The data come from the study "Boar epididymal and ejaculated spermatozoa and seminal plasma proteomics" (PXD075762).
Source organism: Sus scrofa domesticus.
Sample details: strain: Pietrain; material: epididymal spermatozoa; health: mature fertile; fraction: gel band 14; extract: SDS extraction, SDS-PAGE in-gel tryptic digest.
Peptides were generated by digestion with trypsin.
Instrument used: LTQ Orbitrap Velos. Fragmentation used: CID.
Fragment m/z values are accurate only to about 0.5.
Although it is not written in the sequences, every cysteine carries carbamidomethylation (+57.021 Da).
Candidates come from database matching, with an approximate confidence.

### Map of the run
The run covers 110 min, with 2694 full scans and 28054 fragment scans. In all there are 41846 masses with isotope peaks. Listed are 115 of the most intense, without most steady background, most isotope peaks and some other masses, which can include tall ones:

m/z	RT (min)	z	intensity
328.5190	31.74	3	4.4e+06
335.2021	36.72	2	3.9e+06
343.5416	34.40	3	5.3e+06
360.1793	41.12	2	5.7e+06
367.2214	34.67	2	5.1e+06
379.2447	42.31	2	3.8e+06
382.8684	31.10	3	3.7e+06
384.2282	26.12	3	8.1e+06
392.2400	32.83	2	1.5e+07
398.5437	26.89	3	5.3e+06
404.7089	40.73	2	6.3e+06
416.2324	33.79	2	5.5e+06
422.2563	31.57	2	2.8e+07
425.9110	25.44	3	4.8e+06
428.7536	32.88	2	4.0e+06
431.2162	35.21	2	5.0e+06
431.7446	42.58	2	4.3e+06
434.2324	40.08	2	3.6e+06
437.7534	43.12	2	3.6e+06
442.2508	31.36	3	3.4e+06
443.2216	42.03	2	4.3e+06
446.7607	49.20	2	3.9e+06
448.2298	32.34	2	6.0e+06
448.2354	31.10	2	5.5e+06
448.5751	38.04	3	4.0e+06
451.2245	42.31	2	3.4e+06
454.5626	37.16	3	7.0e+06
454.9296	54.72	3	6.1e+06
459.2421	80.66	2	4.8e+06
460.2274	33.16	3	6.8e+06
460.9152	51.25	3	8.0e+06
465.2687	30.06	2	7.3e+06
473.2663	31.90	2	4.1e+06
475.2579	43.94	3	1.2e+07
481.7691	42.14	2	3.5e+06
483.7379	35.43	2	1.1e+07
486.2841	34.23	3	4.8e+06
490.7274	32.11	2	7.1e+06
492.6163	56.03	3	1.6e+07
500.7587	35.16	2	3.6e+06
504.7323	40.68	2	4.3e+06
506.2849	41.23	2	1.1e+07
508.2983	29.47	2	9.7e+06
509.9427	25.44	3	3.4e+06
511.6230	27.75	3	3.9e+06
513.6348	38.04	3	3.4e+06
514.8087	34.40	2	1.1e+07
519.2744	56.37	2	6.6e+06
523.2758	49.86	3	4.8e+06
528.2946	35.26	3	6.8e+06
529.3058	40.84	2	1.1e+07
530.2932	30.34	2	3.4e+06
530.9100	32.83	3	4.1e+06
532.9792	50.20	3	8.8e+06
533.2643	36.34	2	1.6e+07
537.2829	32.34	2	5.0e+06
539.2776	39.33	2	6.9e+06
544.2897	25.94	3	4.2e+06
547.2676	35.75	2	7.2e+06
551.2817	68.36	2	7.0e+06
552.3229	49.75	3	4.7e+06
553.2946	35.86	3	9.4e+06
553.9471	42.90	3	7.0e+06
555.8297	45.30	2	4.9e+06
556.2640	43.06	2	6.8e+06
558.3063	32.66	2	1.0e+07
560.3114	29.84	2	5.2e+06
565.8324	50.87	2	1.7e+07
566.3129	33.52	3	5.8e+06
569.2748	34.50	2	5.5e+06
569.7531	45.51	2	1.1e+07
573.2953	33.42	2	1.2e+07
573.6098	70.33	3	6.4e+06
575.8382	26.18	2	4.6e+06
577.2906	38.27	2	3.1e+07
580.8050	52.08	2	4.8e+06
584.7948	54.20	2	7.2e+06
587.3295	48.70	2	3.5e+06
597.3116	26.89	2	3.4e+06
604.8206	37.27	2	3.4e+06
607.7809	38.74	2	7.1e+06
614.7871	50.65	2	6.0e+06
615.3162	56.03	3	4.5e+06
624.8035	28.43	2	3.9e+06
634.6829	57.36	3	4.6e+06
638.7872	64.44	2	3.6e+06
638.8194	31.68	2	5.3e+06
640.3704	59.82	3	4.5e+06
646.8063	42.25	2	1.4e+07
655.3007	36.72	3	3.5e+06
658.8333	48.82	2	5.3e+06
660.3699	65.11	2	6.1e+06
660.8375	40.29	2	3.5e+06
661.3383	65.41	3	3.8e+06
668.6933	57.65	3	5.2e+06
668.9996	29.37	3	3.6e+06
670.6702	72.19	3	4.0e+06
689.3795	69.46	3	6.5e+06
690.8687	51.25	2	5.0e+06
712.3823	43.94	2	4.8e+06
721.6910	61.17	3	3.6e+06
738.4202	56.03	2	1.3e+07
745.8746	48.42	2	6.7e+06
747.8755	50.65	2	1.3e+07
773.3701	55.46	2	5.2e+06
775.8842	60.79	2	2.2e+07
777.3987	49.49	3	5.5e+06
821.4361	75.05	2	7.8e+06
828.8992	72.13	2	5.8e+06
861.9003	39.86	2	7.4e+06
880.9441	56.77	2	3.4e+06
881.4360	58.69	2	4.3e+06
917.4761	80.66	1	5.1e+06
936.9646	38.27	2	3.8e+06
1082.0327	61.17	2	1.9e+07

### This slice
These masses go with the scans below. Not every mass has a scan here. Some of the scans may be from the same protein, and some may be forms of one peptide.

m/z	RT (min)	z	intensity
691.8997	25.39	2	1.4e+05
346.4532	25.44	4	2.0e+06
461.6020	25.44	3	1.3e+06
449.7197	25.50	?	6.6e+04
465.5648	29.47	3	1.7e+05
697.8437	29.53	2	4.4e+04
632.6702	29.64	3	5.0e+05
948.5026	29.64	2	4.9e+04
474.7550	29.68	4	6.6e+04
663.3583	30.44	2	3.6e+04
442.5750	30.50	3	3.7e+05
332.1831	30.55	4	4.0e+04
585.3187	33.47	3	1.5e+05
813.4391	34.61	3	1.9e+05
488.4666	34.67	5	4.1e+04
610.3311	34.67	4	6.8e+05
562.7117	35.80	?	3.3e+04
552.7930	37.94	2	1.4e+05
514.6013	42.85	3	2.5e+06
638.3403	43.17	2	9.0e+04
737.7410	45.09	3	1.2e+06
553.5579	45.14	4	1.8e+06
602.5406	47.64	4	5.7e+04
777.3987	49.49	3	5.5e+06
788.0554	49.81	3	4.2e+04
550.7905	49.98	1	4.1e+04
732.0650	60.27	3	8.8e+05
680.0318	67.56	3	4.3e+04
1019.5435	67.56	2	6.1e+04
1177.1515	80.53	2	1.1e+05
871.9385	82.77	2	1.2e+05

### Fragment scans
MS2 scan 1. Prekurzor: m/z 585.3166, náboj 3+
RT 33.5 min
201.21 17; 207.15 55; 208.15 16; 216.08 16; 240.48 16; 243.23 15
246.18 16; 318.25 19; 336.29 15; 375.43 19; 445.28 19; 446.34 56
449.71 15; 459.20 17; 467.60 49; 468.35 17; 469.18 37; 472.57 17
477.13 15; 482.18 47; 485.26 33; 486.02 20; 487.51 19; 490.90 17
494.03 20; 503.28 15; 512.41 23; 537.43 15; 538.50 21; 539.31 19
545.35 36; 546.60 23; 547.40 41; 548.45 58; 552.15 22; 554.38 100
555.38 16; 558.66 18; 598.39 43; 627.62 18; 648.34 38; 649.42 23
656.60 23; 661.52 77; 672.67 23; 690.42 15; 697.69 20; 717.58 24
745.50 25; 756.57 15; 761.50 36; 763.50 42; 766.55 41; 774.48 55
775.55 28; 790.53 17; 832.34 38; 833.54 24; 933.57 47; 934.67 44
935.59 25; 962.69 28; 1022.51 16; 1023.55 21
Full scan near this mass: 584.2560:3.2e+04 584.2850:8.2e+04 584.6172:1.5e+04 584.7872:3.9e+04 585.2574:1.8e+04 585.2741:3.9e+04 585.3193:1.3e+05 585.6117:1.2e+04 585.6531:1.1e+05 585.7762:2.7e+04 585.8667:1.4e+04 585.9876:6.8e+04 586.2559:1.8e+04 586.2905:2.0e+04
Peak identities: none made
Call: no peptide assigned

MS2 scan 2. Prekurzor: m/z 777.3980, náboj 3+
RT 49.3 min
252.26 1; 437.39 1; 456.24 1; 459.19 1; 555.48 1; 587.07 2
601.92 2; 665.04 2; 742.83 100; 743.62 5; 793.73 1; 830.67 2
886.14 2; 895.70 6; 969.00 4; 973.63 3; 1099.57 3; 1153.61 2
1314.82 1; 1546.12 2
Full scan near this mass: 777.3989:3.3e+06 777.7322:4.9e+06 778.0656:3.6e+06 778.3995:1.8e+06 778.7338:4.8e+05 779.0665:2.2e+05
Peak identities: 973.63 = y8, 742.83 = y12^2
Call: HTFCFGPFILHACQLLGRR
Match confidence: 60%
Runners-up: none in contention
Protein: Protein Jade-1 (JADE1, A0A4X1VER5), if the peptide is right

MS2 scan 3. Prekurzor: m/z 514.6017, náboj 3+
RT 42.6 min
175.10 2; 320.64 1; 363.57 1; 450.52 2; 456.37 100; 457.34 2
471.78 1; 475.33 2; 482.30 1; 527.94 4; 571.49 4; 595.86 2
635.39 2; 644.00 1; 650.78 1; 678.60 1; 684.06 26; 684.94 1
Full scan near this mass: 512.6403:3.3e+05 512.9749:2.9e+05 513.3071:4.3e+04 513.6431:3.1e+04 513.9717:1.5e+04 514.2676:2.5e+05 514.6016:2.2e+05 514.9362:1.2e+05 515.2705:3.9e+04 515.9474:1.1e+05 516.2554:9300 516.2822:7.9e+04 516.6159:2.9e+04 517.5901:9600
Peak identities: 635.39 = y10^2, 456.37 = b7^2, 571.49 = b9^2, 684.06 = b11^2
Call: [Acetyl]-MVPSWIRQTEPR
Match confidence: 98%
Runners-up: none in contention
Protein: SAP domain-containing ribonucleoprotein (SARNP, A0A8D0IM80)

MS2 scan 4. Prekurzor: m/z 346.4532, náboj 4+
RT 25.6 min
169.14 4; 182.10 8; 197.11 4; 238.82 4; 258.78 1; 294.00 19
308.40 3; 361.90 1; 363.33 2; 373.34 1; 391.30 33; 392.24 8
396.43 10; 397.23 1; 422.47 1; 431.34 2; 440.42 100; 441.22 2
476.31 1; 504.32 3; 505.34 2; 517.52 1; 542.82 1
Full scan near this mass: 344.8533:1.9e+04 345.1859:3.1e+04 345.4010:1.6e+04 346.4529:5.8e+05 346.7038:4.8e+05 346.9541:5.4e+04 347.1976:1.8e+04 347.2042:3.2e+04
Peak identities: 440.42 = y8^2, 396.43 = y11^3, 197.11 = b2, 391.30 = b4, 504.32 = b5, 169.14 = a2, 294.00 = b3 or y8^3, 392.24 = b4+i
Call: PVPPLPEHGGKVR
Match confidence: 85%
Runners-up: none in contention
Protein: ATP synthase subunit b (A0A4X1TA12)

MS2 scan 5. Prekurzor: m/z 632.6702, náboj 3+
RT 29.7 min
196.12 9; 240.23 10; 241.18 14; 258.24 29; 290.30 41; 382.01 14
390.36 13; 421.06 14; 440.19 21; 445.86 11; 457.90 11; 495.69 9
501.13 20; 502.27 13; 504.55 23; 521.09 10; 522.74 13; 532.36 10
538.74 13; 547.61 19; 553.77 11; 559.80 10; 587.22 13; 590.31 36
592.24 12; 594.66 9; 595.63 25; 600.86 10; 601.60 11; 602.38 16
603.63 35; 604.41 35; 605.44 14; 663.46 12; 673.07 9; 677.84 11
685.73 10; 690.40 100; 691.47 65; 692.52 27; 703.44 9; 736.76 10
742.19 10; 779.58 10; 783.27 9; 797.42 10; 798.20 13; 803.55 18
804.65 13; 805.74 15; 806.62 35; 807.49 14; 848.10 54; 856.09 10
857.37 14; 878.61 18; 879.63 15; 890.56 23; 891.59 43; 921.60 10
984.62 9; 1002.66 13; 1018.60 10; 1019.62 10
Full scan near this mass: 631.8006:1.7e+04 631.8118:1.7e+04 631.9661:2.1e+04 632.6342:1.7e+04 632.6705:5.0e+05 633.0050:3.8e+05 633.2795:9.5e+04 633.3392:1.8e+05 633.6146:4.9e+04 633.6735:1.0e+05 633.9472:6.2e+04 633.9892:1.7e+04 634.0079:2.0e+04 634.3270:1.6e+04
Peak identities: 532.36 = y4, 690.40 = y6, 803.55 = y7, 890.56 = y8, 445.86 = y8^2, 1018.60 = y9, 779.58 = b6, 390.36 = b6^2, 878.61 = b7, 547.61 = b9^2, 663.46 = b5-NH3, 258.24 = a2 or y2-H2O, 603.63 = b10^2 or y5
Call: WVEKHVVQSISAQQEK
Match confidence: 99%
Runners-up: none in contention
Protein: ATP synthase subunit b (A0A4X1TA12)

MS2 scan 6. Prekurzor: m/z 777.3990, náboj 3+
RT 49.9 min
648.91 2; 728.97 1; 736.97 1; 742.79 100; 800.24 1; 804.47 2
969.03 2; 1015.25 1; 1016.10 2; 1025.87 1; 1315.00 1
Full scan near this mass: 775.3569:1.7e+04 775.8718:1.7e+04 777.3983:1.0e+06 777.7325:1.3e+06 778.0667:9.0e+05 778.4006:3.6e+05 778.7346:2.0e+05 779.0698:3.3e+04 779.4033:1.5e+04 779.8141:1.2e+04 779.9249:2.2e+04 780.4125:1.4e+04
Peak identities: 742.79 = y12^2
Call: HTFCFGPFILHACQLLGRR
Match confidence: 60%
Runners-up: none in contention
Protein: Protein Jade-1 (JADE1, A0A4X1VER5), if the peptide is right

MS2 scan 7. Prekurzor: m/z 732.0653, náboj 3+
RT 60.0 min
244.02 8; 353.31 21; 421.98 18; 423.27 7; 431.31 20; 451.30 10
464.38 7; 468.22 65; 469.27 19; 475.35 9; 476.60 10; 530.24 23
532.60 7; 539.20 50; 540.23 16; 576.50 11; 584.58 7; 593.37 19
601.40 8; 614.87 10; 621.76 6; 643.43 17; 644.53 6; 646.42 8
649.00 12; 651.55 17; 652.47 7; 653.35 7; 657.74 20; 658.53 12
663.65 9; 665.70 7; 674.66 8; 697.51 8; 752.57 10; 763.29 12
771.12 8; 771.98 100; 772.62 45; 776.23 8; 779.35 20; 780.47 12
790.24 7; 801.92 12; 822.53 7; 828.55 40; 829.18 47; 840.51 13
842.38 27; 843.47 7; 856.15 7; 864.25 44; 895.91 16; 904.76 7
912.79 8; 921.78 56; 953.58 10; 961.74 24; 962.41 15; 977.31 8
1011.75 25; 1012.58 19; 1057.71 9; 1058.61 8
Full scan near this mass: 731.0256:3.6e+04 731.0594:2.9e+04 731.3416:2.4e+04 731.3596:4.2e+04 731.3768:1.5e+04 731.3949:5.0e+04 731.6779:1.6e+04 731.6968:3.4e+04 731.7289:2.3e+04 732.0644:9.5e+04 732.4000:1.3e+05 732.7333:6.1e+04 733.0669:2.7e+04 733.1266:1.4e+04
Peak identities: 431.31 = y3, 530.24 = y4, 643.43 = y5, 842.38 = y7, 421.98 = y7^2, 1057.71 = y9, 593.37 = y10^2, 771.98 = y13^2, 828.55 = y14^2, 864.25 = y15^2, 576.50 = y15^3, 921.78 = y16^2, 614.87 = y16^3, 468.22 = b4, 539.20 = b5, 697.51 = y6-NH3, 953.58 = y8-NH3, 584.58 = y10-H2O^2, 353.31 = b3 or y9^3, 657.74 = y11^2 or y17^3, 469.27 = b4+i, 540.23 = b5+i, 644.53 = y5+i, 843.47 = y7+i
Call: [Gln->pyro-Glu]-QIQDAIDLEKSQQALVQKR
Match confidence: 99%
Runners-up: none in contention
Protein: ATP synthase subunit b (A0A4X1TA12)

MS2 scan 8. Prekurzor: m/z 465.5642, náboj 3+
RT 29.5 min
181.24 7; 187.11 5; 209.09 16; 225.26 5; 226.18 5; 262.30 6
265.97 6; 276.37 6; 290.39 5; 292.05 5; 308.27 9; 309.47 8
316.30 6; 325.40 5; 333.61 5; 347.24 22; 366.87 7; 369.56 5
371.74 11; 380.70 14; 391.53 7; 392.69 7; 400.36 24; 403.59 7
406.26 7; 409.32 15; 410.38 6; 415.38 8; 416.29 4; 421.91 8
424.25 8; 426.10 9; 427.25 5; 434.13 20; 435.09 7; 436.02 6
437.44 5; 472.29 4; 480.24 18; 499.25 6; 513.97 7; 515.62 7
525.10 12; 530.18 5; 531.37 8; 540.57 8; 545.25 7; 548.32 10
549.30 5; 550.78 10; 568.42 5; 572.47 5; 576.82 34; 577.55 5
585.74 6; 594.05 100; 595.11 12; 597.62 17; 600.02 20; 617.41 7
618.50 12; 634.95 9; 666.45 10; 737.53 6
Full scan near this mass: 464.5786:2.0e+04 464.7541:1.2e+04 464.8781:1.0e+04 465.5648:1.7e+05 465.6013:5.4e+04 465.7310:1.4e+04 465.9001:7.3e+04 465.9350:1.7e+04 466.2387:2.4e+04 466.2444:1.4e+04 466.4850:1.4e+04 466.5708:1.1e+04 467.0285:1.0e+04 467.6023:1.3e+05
Peak identities: 347.24 = y3, 434.13 = y4, 548.32 = y5, 308.27 = b3, 380.70 = b7^2, 424.25 = b8^2, 525.10 = b10^2, 371.74 = b7-H2O^2, 435.09 = y4+i, 549.30 = y5+i
Call: AVHGFFTSNSATR
Match confidence: 98%
Runners-up: none in contention
Protein: 26S proteasome non-ATPase regulatory subunit 3 (PSMD3, A0A0B8RSC7)

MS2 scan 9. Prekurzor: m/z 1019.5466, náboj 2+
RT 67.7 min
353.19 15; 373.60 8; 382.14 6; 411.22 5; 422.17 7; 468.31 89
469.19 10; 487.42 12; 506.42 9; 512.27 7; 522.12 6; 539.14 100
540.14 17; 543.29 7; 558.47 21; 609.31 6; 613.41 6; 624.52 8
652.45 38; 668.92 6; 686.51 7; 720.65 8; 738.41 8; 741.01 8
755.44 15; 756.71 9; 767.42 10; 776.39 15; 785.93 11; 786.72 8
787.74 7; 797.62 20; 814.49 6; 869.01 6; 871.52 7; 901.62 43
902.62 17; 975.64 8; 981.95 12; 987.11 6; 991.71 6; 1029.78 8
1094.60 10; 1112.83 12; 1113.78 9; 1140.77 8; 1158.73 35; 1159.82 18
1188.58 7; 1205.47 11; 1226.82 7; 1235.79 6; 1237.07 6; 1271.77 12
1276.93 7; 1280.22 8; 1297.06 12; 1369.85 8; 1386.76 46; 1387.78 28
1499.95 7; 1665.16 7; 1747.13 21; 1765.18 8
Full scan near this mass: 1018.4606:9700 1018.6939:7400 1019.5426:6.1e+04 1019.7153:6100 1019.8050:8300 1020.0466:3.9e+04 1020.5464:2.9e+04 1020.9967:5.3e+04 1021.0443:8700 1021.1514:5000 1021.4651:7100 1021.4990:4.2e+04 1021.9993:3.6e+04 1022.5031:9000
Compared with scan 7, the neutral mass is about 156.10 Da lighter. The peaks in common include that scan's b4 and b5. Shifted by that mass, divided by the ion's charge: scan 7's y5 to 487.42 (y4 here), y7 to 686.51 (y6 here), y9 to 901.62 (y8 here), y15^2 to 785.93 (y14^2 here).
Peak identities: 487.42 = y4, 558.47 = y5, 686.51 = y6, 814.49 = y7, 901.62 = y8, 1029.78 = y9, 1158.73 = y10, 1271.77 = y11, 1386.76 = y12, 1499.95 = y13, 785.93 = y14^2, 353.19 = b3, 468.31 = b4, 539.14 = b5, 652.45 = b6, 767.42 = b7, 776.39 = b14^2, 797.62 = y7-NH3, 506.42 = y9-H2O^2, 1140.77 = y10-H2O, 1369.85 = y12-NH3, 624.52 = a6, 469.19 = b4+i, 540.14 = b5+i, 902.62 = y8+i, 1159.82 = y10+i, 1387.78 = y12+i
Call: [Gln->pyro-Glu]-QIQDAIDLEKSQQALVQK
Match confidence: 99%
Runners-up: none in contention
Protein: ATP synthase subunit b (A0A4X1TA12)

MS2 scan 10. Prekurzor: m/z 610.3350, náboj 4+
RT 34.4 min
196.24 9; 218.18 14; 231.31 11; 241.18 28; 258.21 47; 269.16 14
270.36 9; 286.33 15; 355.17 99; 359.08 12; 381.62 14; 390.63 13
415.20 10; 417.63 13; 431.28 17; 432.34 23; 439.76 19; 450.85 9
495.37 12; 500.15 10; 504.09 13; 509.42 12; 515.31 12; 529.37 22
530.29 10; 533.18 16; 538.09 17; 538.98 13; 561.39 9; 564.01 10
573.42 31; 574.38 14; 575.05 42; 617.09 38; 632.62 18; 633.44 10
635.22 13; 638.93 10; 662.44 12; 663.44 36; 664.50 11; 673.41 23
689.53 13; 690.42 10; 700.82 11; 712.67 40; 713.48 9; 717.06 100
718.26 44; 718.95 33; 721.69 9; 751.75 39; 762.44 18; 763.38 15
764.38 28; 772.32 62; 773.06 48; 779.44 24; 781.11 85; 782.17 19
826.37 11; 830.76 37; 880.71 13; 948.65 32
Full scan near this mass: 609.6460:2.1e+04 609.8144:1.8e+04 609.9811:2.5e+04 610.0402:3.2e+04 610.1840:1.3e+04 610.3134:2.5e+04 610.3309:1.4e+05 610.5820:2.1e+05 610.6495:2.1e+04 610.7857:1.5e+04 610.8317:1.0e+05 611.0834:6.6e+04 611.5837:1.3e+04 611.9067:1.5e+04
Peak identities: 218.18 = y2, 432.34 = y4, 561.39 = y5, 689.53 = y6, 573.42 = y10^2, 617.09 = y11^2, 673.41 = y12^2, 717.06 = y13^2, 781.11 = y14^2, 830.76 = y15^2, 948.65 = y17^2, 751.75 = y20^3, 286.33 = b2, 415.20 = b3, 779.44 = b6, 439.76 = b7^2, 762.44 = b6-NH3, 258.21 = a2
Call: WVEKHVVQSISAQQEKETIAK
Match confidence: 90%
Runners-up: none in contention
Protein: ATP synthase subunit b (A0A4X1TA12)

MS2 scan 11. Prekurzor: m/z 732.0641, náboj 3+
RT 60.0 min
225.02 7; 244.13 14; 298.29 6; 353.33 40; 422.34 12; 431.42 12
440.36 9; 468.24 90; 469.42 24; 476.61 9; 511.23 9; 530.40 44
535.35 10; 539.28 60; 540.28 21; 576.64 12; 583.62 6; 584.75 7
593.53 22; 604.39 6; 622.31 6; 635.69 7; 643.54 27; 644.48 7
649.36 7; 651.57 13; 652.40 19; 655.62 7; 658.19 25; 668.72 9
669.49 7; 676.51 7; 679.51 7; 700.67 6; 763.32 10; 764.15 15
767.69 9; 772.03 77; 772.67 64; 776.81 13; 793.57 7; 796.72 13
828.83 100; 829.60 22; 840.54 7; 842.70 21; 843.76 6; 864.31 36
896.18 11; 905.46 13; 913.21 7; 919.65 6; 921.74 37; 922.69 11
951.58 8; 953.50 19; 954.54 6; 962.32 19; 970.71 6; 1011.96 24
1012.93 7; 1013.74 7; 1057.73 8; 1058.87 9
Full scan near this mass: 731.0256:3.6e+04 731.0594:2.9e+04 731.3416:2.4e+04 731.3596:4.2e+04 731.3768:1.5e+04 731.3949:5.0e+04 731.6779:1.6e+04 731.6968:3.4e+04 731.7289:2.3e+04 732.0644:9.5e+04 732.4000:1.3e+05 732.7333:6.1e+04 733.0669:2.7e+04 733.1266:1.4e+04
Same precursor as scan 7 and at about the same time. Shared peaks include that scan's y7, y9, y10^2, y13^2, y14^2, y15^2, y15^3 and y16^2.
Peak identities: 431.42 = y3, 530.40 = y4, 643.54 = y5, 842.70 = y7, 970.71 = y8, 1057.73 = y9, 593.53 = y10^2, 658.19 = y11^2, 772.03 = y13^2, 828.83 = y14^2, 864.31 = y15^2, 576.64 = y15^3, 921.74 = y16^2, 468.24 = b4, 539.28 = b5, 652.40 = b6, 776.81 = b14^2, 767.69 = b14-H2O^2, 353.33 = b3 or y9^3, 469.42 = b4+i, 540.28 = b5+i, 644.48 = y5+i, 843.76 = y7+i
Call: [Gln->pyro-Glu]-QIQDAIDLEKSQQALVQKR
Match confidence: 99%
Runners-up: none in contention
Protein: ATP synthase subunit b (A0A4X1TA12)

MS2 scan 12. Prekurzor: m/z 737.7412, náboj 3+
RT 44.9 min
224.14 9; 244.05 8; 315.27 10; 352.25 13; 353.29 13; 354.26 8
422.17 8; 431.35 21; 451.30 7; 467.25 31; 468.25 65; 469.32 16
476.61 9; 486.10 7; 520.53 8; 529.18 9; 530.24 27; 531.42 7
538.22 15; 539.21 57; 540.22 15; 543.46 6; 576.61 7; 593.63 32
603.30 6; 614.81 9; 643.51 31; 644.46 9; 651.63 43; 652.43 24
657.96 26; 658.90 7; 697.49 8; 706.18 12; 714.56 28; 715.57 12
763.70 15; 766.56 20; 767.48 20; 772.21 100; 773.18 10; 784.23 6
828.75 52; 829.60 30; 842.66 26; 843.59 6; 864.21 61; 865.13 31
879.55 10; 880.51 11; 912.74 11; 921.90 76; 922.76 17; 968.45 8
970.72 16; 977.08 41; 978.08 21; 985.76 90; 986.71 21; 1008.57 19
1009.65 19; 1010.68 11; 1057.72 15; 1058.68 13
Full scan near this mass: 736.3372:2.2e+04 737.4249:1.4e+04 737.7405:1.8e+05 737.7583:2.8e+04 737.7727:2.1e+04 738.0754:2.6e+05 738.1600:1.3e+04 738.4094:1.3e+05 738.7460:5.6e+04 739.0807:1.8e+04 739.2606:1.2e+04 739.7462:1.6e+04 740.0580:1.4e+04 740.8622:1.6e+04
Against scan 7, the neutral mass is about 17.03 Da heavier. The peaks in common include that scan's y7, y9, y10^2, y13^2, y14^2, y15^2, y15^3 and y16^2.
Peak identities: 431.35 = y3, 643.51 = y5, 714.56 = y6, 842.66 = y7, 970.72 = y8, 486.10 = y8^2, 1057.72 = y9, 593.63 = y10^2, 657.96 = y11^2, 772.21 = y13^2, 828.75 = y14^2, 864.21 = y15^2, 576.61 = y15^3, 921.90 = y16^2, 985.76 = y17^2, 697.49 = y6-NH3, 520.53 = y9-H2O^2, 912.74 = y16-H2O^2, 352.25 = b3-H2O, 467.25 = b4-H2O, 468.25 = b4-NH3, 879.55 = b8-H2O, 880.51 = b8-NH3, 1008.57 = b9-H2O, 353.29 = b3-NH3 or y9^3, 469.32 = b4-NH3+i, 644.46 = y5+i, 715.57 = y6+i, 843.59 = y7+i, 1058.68 = y9+i
Call: QIQDAIDLEKSQQALVQKR
Match confidence: 99%
Runners-up: none in contention
Protein: ATP synthase subunit b (A0A4X1TA12)

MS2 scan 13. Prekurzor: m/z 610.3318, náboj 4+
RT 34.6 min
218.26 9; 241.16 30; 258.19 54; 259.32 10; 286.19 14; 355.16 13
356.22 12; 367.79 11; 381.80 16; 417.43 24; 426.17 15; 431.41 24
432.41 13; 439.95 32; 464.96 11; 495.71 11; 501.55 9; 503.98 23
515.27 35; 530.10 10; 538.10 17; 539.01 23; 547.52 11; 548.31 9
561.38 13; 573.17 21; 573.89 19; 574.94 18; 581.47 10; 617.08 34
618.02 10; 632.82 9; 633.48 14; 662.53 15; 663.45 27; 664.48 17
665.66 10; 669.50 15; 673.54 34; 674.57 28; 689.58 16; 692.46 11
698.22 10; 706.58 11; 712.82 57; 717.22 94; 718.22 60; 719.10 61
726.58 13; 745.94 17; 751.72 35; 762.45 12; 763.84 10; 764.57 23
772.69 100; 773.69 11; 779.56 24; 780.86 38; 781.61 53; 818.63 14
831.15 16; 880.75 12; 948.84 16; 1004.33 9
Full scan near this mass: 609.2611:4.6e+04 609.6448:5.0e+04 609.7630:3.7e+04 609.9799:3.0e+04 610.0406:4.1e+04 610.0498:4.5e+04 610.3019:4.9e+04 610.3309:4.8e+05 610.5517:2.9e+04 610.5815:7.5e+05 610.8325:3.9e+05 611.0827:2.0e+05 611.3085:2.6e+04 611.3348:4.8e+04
Same precursor as scan 10 and at about the same time. The peaks in common include that scan's y6, y10^2, y11^2, y12^2, y13^2, y14^2, y17^2 and y20^3.
Peak identities: 218.26 = y2, 561.38 = y5, 689.58 = y6, 818.63 = y7, 573.17 = y10^2, 617.08 = y11^2, 673.54 = y12^2, 717.22 = y13^2, 780.86 = y14^2, 948.84 = y17^2, 751.72 = y20^3, 286.19 = b2, 779.56 = b6, 439.95 = b7^2, 503.98 = b8^2, 547.52 = b9^2, 762.45 = b6-NH3, 258.19 = a2
Call: WVEKHVVQSISAQQEKETIAK
Match confidence: 99%
Runners-up: none in contention
Protein: ATP synthase subunit b (A0A4X1TA12)

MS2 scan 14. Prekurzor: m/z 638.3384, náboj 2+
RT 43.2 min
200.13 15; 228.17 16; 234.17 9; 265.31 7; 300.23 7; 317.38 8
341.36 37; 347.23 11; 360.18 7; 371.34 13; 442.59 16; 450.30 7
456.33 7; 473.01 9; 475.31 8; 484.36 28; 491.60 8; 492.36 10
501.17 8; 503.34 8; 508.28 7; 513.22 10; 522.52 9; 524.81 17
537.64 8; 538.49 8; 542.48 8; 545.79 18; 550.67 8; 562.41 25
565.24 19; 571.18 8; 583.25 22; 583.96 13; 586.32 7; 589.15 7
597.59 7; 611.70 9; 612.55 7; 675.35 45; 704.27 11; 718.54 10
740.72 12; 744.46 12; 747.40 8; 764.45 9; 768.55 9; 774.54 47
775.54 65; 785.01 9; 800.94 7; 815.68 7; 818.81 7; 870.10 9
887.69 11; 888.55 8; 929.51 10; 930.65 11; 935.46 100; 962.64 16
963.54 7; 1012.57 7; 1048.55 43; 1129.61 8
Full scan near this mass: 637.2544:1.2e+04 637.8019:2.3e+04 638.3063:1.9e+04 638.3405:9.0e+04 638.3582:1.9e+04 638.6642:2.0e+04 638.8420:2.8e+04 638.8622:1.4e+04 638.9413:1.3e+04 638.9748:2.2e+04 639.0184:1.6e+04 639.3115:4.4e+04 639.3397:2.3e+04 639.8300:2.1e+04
Peak identities: 234.17 = y2, 347.23 = y3, 503.34 = y5, 718.54 = y8, 775.54 = y9, 935.46 = y10, 1048.55 = y11, 524.81 = y11^2, 228.17 = b2, 341.36 = b3, 501.17 = b4, 929.51 = b10, 1129.61 = b12, 484.36 = b4-NH3, 200.13 = a2
Call: NLLCGSGAGVISK
Match confidence: 99%
Runners-up: none in contention
Protein: Mitochondrial thiamine pyrophosphate carrier (A0A8D0V532)

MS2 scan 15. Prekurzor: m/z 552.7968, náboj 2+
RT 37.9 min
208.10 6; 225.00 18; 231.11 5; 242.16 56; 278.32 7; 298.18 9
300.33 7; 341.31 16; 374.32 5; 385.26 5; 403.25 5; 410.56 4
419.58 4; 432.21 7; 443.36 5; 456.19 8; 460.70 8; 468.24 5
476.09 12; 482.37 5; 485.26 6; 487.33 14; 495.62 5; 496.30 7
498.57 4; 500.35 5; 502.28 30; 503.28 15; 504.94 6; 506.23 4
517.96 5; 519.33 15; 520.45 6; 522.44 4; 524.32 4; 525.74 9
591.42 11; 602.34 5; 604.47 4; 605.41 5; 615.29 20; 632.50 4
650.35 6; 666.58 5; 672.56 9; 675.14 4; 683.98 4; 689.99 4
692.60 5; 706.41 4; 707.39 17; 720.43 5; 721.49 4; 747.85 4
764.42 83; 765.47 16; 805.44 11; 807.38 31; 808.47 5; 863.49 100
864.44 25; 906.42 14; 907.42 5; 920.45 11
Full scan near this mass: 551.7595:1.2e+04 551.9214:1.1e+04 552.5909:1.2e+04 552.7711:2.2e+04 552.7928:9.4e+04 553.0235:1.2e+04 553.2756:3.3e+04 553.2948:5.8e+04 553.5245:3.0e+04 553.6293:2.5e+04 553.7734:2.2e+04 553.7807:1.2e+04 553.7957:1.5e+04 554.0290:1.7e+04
Peak identities: 374.32 = y3, 503.28 = y4, 650.35 = y5, 707.39 = y6, 764.42 = y7, 863.49 = y8, 432.21 = y8^2, 496.30 = y9^2, 242.16 = b2, 341.31 = b3, 602.34 = b6, 485.26 = y4-H2O, 487.33 = y9-H2O^2, 765.47 = y7+i, 864.44 = y8+i
Call: LQVGGFEQAR
Match confidence: 90%
Runners-up: none in contention
Protein: Mitochondrial thiamine pyrophosphate carrier (A0A8D0V532)

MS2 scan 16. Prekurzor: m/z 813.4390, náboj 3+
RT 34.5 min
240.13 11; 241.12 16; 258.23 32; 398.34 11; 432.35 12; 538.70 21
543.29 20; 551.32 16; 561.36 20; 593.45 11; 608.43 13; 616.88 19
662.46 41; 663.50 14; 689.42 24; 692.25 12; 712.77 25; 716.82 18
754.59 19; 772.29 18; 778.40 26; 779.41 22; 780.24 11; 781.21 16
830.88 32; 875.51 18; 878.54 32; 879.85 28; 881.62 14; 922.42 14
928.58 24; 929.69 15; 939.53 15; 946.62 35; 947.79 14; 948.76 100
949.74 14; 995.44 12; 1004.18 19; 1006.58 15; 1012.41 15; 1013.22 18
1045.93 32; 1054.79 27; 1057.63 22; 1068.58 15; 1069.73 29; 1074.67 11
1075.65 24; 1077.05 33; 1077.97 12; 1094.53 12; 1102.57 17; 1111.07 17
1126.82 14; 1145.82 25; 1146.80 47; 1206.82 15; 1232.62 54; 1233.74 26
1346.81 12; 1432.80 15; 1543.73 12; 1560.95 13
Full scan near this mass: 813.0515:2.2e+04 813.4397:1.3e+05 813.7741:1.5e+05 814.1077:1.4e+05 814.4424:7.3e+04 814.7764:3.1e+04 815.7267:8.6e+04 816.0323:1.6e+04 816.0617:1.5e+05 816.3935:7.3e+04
The same neutral mass as scan 13, at another charge and at about the same time. The peaks in common include scan 13's y5, y6, y11^2, y13^2, y14^2 and y17^2.
Peak identities: 432.35 = y4, 561.36 = y5, 689.42 = y6, 946.62 = y8, 1074.67 = y9, 1232.62 = y11, 616.88 = y11^2, 1432.80 = y13, 716.82 = y13^2, 1560.95 = y14, 781.21 = y14^2, 830.88 = y15^2, 948.76 = y17^2, 1077.05 = y19^2, 1126.82 = y20^2, 543.29 = b4, 878.54 = b7, 1006.58 = b8, 1206.82 = b10, 875.51 = b15^2, 1004.18 = b17^2, 1054.79 = b18^2, 1111.07 = b19^2, 1146.80 = b20^2, 928.58 = y8-H2O, 662.46 = b5-H2O, 1075.65 = b9-H2O, 258.23 = a2, 939.53 = b16^2 or y17-H2O^2, 1102.57 = b19-NH3^2 or b19-H2O^2, 663.50 = b5-H2O+i, 929.69 = y8-H2O+i, 947.79 = y8+i, 1233.74 = y11+i
Call: WVEKHVVQSISAQQEKETIAK
Match confidence: 99%
Runners-up: none in contention
Protein: ATP synthase subunit b (A0A4X1TA12)

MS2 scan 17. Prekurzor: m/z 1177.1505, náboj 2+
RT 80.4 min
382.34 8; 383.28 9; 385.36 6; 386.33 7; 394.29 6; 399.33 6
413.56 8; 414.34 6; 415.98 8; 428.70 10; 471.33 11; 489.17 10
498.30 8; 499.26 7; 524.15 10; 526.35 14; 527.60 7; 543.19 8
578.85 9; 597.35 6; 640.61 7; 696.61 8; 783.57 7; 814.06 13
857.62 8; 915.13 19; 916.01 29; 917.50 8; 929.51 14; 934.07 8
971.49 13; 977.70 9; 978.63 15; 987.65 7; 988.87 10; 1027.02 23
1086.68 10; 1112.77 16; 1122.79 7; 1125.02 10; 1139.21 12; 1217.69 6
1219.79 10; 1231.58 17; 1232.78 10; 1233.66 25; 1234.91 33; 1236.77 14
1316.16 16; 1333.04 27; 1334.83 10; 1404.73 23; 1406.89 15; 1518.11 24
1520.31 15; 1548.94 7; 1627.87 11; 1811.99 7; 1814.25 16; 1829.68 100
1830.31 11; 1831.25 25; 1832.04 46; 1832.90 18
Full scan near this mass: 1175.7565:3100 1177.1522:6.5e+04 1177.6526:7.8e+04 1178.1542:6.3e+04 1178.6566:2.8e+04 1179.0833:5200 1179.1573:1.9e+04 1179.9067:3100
Peak identities: none made
Call: no reliable match

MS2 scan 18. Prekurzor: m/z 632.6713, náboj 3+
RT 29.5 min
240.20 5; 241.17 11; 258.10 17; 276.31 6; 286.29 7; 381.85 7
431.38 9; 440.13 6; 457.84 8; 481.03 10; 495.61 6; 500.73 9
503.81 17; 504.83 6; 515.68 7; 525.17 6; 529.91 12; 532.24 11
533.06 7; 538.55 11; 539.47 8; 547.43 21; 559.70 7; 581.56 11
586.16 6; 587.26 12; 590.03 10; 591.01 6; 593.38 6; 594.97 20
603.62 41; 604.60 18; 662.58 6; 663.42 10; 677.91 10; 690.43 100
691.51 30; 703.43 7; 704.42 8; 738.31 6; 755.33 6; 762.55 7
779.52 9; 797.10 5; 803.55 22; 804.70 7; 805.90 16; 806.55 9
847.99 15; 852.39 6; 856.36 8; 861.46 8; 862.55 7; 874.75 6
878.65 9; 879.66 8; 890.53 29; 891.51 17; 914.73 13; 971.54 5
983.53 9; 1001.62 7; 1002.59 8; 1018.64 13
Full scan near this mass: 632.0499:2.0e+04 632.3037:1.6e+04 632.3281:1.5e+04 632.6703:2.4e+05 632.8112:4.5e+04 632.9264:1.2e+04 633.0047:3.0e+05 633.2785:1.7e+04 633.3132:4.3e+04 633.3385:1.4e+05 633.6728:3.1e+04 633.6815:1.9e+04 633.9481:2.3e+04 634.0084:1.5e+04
The same precursor as scan 5 and at about the same time. Shared peaks include that scan's b6, b7, b9^2, y6, y7, y8 and y9.
Peak identities: 276.31 = y2, 690.43 = y6, 803.55 = y7, 890.53 = y8, 1018.64 = y9, 805.90 = y14^2, 286.29 = b2, 779.52 = b6, 878.65 = b7, 503.81 = b8^2, 547.43 = b9^2, 1001.62 = y9-NH3, 663.42 = b5-NH3, 762.55 = b6-NH3, 861.46 = b7-NH3, 538.55 = b9-H2O^2, 594.97 = b10-H2O^2, 603.62 = b10^2 or y5, 691.51 = y6+i, 804.70 = y7+i, 891.51 = y8+i
Call: WVEKHVVQSISAQQEK
Match confidence: 99%
Runners-up: none in contention
Protein: ATP synthase subunit b (A0A4X1TA12)

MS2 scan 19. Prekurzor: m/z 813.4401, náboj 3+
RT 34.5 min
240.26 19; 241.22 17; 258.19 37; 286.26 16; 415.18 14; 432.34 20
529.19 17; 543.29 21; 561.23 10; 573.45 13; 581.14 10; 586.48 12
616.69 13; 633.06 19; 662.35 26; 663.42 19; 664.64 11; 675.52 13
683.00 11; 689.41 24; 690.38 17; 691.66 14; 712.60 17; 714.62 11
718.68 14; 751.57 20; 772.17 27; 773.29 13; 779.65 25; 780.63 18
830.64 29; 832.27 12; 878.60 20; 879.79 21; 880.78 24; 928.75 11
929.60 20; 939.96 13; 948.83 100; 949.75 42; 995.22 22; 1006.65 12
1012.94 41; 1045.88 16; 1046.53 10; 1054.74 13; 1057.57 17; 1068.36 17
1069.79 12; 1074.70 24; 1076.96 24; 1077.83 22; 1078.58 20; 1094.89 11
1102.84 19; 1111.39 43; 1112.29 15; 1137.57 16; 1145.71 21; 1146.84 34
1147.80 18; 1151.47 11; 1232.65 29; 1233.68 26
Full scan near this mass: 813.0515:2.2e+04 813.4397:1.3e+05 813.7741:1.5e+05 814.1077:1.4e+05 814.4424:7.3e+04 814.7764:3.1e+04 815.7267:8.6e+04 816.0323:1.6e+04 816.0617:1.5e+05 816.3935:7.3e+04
Same neutral mass as scan 13, at another charge and at about the same time. The peaks in common include scan 13's b2, b6, y5, y6, y10^2 and y17^2.
Peak identities: 432.34 = y4, 561.23 = y5, 689.41 = y6, 1074.70 = y9, 1145.71 = y10, 573.45 = y10^2, 1232.65 = y11, 830.64 = y15^2, 948.83 = y17^2, 1012.94 = y18^2, 718.68 = y19^3, 286.26 = b2, 415.18 = b3, 543.29 = b4, 779.65 = b6, 878.60 = b7, 1006.65 = b8, 683.00 = b12^2, 1054.74 = b18^2, 1111.39 = b19^2, 1146.84 = b20^2, 929.60 = y8-NH3, 662.35 = b5-H2O, 995.22 = b17-H2O^2, 258.19 = a2, 1233.68 = y11+i
Call: WVEKHVVQSISAQQEKETIAK
Match confidence: 99%
Runners-up: none in contention
Protein: ATP synthase subunit b (A0A4X1TA12)

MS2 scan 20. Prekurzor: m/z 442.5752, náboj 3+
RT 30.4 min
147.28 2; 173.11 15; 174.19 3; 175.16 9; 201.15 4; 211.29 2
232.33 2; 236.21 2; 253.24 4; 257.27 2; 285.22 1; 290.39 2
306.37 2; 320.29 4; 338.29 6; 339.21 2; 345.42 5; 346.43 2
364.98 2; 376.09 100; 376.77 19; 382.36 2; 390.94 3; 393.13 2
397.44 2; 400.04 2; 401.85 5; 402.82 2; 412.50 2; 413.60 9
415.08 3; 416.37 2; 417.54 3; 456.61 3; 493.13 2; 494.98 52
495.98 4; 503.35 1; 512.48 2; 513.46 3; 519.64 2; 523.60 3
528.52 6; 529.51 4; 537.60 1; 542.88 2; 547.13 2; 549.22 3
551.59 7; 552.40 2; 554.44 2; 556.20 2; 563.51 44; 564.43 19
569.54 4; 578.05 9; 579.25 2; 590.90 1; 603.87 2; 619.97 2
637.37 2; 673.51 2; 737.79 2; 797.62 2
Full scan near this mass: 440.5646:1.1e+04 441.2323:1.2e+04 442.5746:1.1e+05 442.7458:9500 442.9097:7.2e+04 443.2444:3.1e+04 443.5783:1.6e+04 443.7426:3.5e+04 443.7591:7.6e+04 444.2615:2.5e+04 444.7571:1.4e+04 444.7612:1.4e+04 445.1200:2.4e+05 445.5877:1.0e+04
Peak identities: 175.16 = y1, 345.42 = y5^2, 401.85 = y6^2, 494.98 = y8^2, 563.51 = y9^2, 376.09 = y9^3, 413.60 = y10^3, 201.15 = b2, 338.29 = b3, 512.48 = y4-NH3, 320.29 = b3-H2O, 173.11 = a2
Call: SLHDALCVVRR
Match confidence: 90%
Runners-up: none in contention
Protein: T-complex protein 1 subunit alpha (A0A8D1D132)

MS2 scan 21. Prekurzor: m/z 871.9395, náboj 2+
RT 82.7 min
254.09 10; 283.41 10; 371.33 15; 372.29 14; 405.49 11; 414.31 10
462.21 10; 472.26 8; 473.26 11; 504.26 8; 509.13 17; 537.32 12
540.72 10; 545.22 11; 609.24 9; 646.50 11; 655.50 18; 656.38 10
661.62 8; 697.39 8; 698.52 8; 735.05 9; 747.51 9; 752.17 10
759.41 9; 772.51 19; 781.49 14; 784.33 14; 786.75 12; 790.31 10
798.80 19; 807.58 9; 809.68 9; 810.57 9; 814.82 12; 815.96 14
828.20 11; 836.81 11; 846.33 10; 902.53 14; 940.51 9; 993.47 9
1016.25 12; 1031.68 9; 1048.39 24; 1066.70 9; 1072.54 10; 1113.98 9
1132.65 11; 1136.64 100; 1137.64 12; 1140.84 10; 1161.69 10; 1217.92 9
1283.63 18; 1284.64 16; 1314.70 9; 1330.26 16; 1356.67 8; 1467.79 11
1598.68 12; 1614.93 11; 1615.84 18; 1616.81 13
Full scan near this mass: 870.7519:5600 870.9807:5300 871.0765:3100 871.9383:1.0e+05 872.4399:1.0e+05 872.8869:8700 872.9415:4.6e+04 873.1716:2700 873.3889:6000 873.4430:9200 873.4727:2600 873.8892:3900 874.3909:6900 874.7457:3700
Peak identities: none made
Call: no confident match

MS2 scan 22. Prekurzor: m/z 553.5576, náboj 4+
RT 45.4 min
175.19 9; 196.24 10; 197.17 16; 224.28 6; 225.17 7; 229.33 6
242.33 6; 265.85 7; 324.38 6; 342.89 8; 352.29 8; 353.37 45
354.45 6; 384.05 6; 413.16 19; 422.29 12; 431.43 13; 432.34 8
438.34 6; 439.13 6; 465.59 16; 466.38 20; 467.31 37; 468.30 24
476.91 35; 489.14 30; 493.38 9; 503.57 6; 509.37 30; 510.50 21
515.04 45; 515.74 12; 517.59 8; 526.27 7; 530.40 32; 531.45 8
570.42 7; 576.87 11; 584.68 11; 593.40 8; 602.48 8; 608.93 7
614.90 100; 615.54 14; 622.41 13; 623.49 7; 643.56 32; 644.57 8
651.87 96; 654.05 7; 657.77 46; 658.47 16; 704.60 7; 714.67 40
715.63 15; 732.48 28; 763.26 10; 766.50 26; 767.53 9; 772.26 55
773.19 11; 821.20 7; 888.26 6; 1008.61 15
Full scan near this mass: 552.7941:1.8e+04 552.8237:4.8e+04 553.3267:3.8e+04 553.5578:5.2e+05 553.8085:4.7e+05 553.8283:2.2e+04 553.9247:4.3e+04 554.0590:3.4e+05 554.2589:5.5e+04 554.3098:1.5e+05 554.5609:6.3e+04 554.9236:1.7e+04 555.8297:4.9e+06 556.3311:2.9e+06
The same neutral mass as scan 12, in a different charge state and at about the same time. Shared peaks include that scan's y3, y5, y10^2 and y13^2.
Peak identities: 175.19 = y1, 431.43 = y3, 530.40 = y4, 265.85 = y4^2, 643.56 = y5, 593.40 = y10^2, 476.91 = y12^3, 772.26 = y13^2, 515.04 = y13^3, 614.90 = y16^3, 242.33 = b2, 584.68 = y10-H2O^2, 763.26 = y13-H2O^2, 224.28 = b2-H2O, 225.17 = b2-NH3, 352.29 = b3-H2O, 467.31 = b4-H2O, 766.50 = b7-H2O, 1008.61 = b9-H2O, 353.37 = y9^3 or b3-NH3, 657.77 = y17^3 or y11^2, 714.67 = y6 or y12^2, 531.45 = y4+i, 644.57 = y5+i, 767.53 = b7-H2O+i
Call: QIQDAIDLEKSQQALVQKR
Match confidence: 99%
Runners-up: none in contention
Protein: ATP synthase subunit b (A0A4X1TA12)

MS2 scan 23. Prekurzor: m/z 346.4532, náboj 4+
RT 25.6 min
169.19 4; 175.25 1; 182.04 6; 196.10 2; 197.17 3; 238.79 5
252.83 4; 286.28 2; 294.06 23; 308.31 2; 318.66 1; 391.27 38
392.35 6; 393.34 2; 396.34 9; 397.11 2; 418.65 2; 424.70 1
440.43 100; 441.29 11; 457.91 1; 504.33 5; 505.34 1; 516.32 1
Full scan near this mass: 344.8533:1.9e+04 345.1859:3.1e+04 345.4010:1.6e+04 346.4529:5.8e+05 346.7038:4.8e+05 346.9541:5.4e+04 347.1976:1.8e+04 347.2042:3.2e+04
Same precursor as scan 4 and at about the same time. Recurring here: scan 4's b2, b4, b5, y8^2 and y11^3.
Peak identities: 440.43 = y8^2, 396.34 = y11^3, 197.17 = b2, 391.27 = b4, 504.33 = b5, 252.83 = b5^2, 169.19 = a2, 294.06 = b3 or y8^3, 392.35 = b4+i, 505.34 = b5+i
Call: PVPPLPEHGGKVR
Match confidence: 99%
Runners-up: none in contention
Protein: ATP synthase subunit b (A0A4X1TA12)

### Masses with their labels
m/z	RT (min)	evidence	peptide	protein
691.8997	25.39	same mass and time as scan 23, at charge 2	PVPPLPEHGGKVR	ATP synthase subunit b (A0A4X1TA12)
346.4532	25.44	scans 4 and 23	PVPPLPEHGGKVR	ATP synthase subunit b (A0A4X1TA12)
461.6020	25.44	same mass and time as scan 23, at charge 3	PVPPLPEHGGKVR	ATP synthase subunit b (A0A4X1TA12)
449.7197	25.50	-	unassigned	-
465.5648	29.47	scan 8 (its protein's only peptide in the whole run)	AVHGFFTSNSATR	PSMD3 (rests on one peptide)
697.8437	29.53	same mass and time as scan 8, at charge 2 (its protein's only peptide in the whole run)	AVHGFFTSNSATR	PSMD3 (rests on one peptide)
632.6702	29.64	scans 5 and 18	WVEKHVVQSISAQQEK	ATP synthase subunit b (A0A4X1TA12)
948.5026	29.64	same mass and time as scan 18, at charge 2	WVEKHVVQSISAQQEK	ATP synthase subunit b (A0A4X1TA12)
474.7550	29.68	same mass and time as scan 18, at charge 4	WVEKHVVQSISAQQEK	ATP synthase subunit b (A0A4X1TA12)
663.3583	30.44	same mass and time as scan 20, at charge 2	SLHDALCVVRR	T-complex protein 1 subunit alpha (A0A8D1D132)
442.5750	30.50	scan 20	SLHDALCVVRR	T-complex protein 1 subunit alpha (A0A8D1D132)
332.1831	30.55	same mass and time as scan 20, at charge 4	SLHDALCVVRR	T-complex protein 1 subunit alpha (A0A8D1D132)
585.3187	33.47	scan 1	unassigned	-
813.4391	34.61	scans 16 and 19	WVEKHVVQSISAQQEKETIAK	ATP synthase subunit b (A0A4X1TA12)
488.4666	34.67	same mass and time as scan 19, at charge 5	WVEKHVVQSISAQQEKETIAK	ATP synthase subunit b (A0A4X1TA12)
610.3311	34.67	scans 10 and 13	WVEKHVVQSISAQQEKETIAK	ATP synthase subunit b (A0A4X1TA12)
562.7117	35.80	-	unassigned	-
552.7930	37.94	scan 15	LQVGGFEQAR	Mitochondrial thiamine pyrophosphate carrier (A0A8D0V532)
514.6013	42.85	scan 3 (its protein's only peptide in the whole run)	[Acetyl]-MVPSWIRQTEPR	SARNP (rests on one peptide)
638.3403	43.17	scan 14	NLLCGSGAGVISK	Mitochondrial thiamine pyrophosphate carrier (A0A8D0V532)
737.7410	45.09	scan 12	QIQDAIDLEKSQQALVQKR	ATP synthase subunit b (A0A4X1TA12)
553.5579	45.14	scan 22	QIQDAIDLEKSQQALVQKR	ATP synthase subunit b (A0A4X1TA12)
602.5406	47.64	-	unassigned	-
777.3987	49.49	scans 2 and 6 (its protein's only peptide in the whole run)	HTFCFGPFILHACQLLGRR (uncertain)	JADE1, if the peptide is right (rests on one peptide)
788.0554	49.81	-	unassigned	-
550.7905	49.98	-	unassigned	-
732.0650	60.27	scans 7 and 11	[Gln->pyro-Glu]-QIQDAIDLEKSQQALVQKR	ATP synthase subunit b (A0A4X1TA12)
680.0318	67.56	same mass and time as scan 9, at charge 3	[Gln->pyro-Glu]-QIQDAIDLEKSQQALVQK	ATP synthase subunit b (A0A4X1TA12)
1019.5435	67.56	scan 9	[Gln->pyro-Glu]-QIQDAIDLEKSQQALVQK	ATP synthase subunit b (A0A4X1TA12)
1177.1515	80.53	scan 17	unassigned	-
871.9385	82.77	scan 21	unassigned	-

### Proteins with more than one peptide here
- Scans 4, 5, 7, 9, 10, 11, 12, 13, 16, 18, 19, 22 and 23: 5 peptides of ATP synthase subunit b (A0A4X1TA12). These scans cover residues 81-93, 183-201 and 256-276 of its 294 residues.
- Scans 14 and 15: 2 peptides of Mitochondrial thiamine pyrophosphate carrier (A0A8D0V532). These scans cover residues 219-231 and 244-253 of its 318 residues.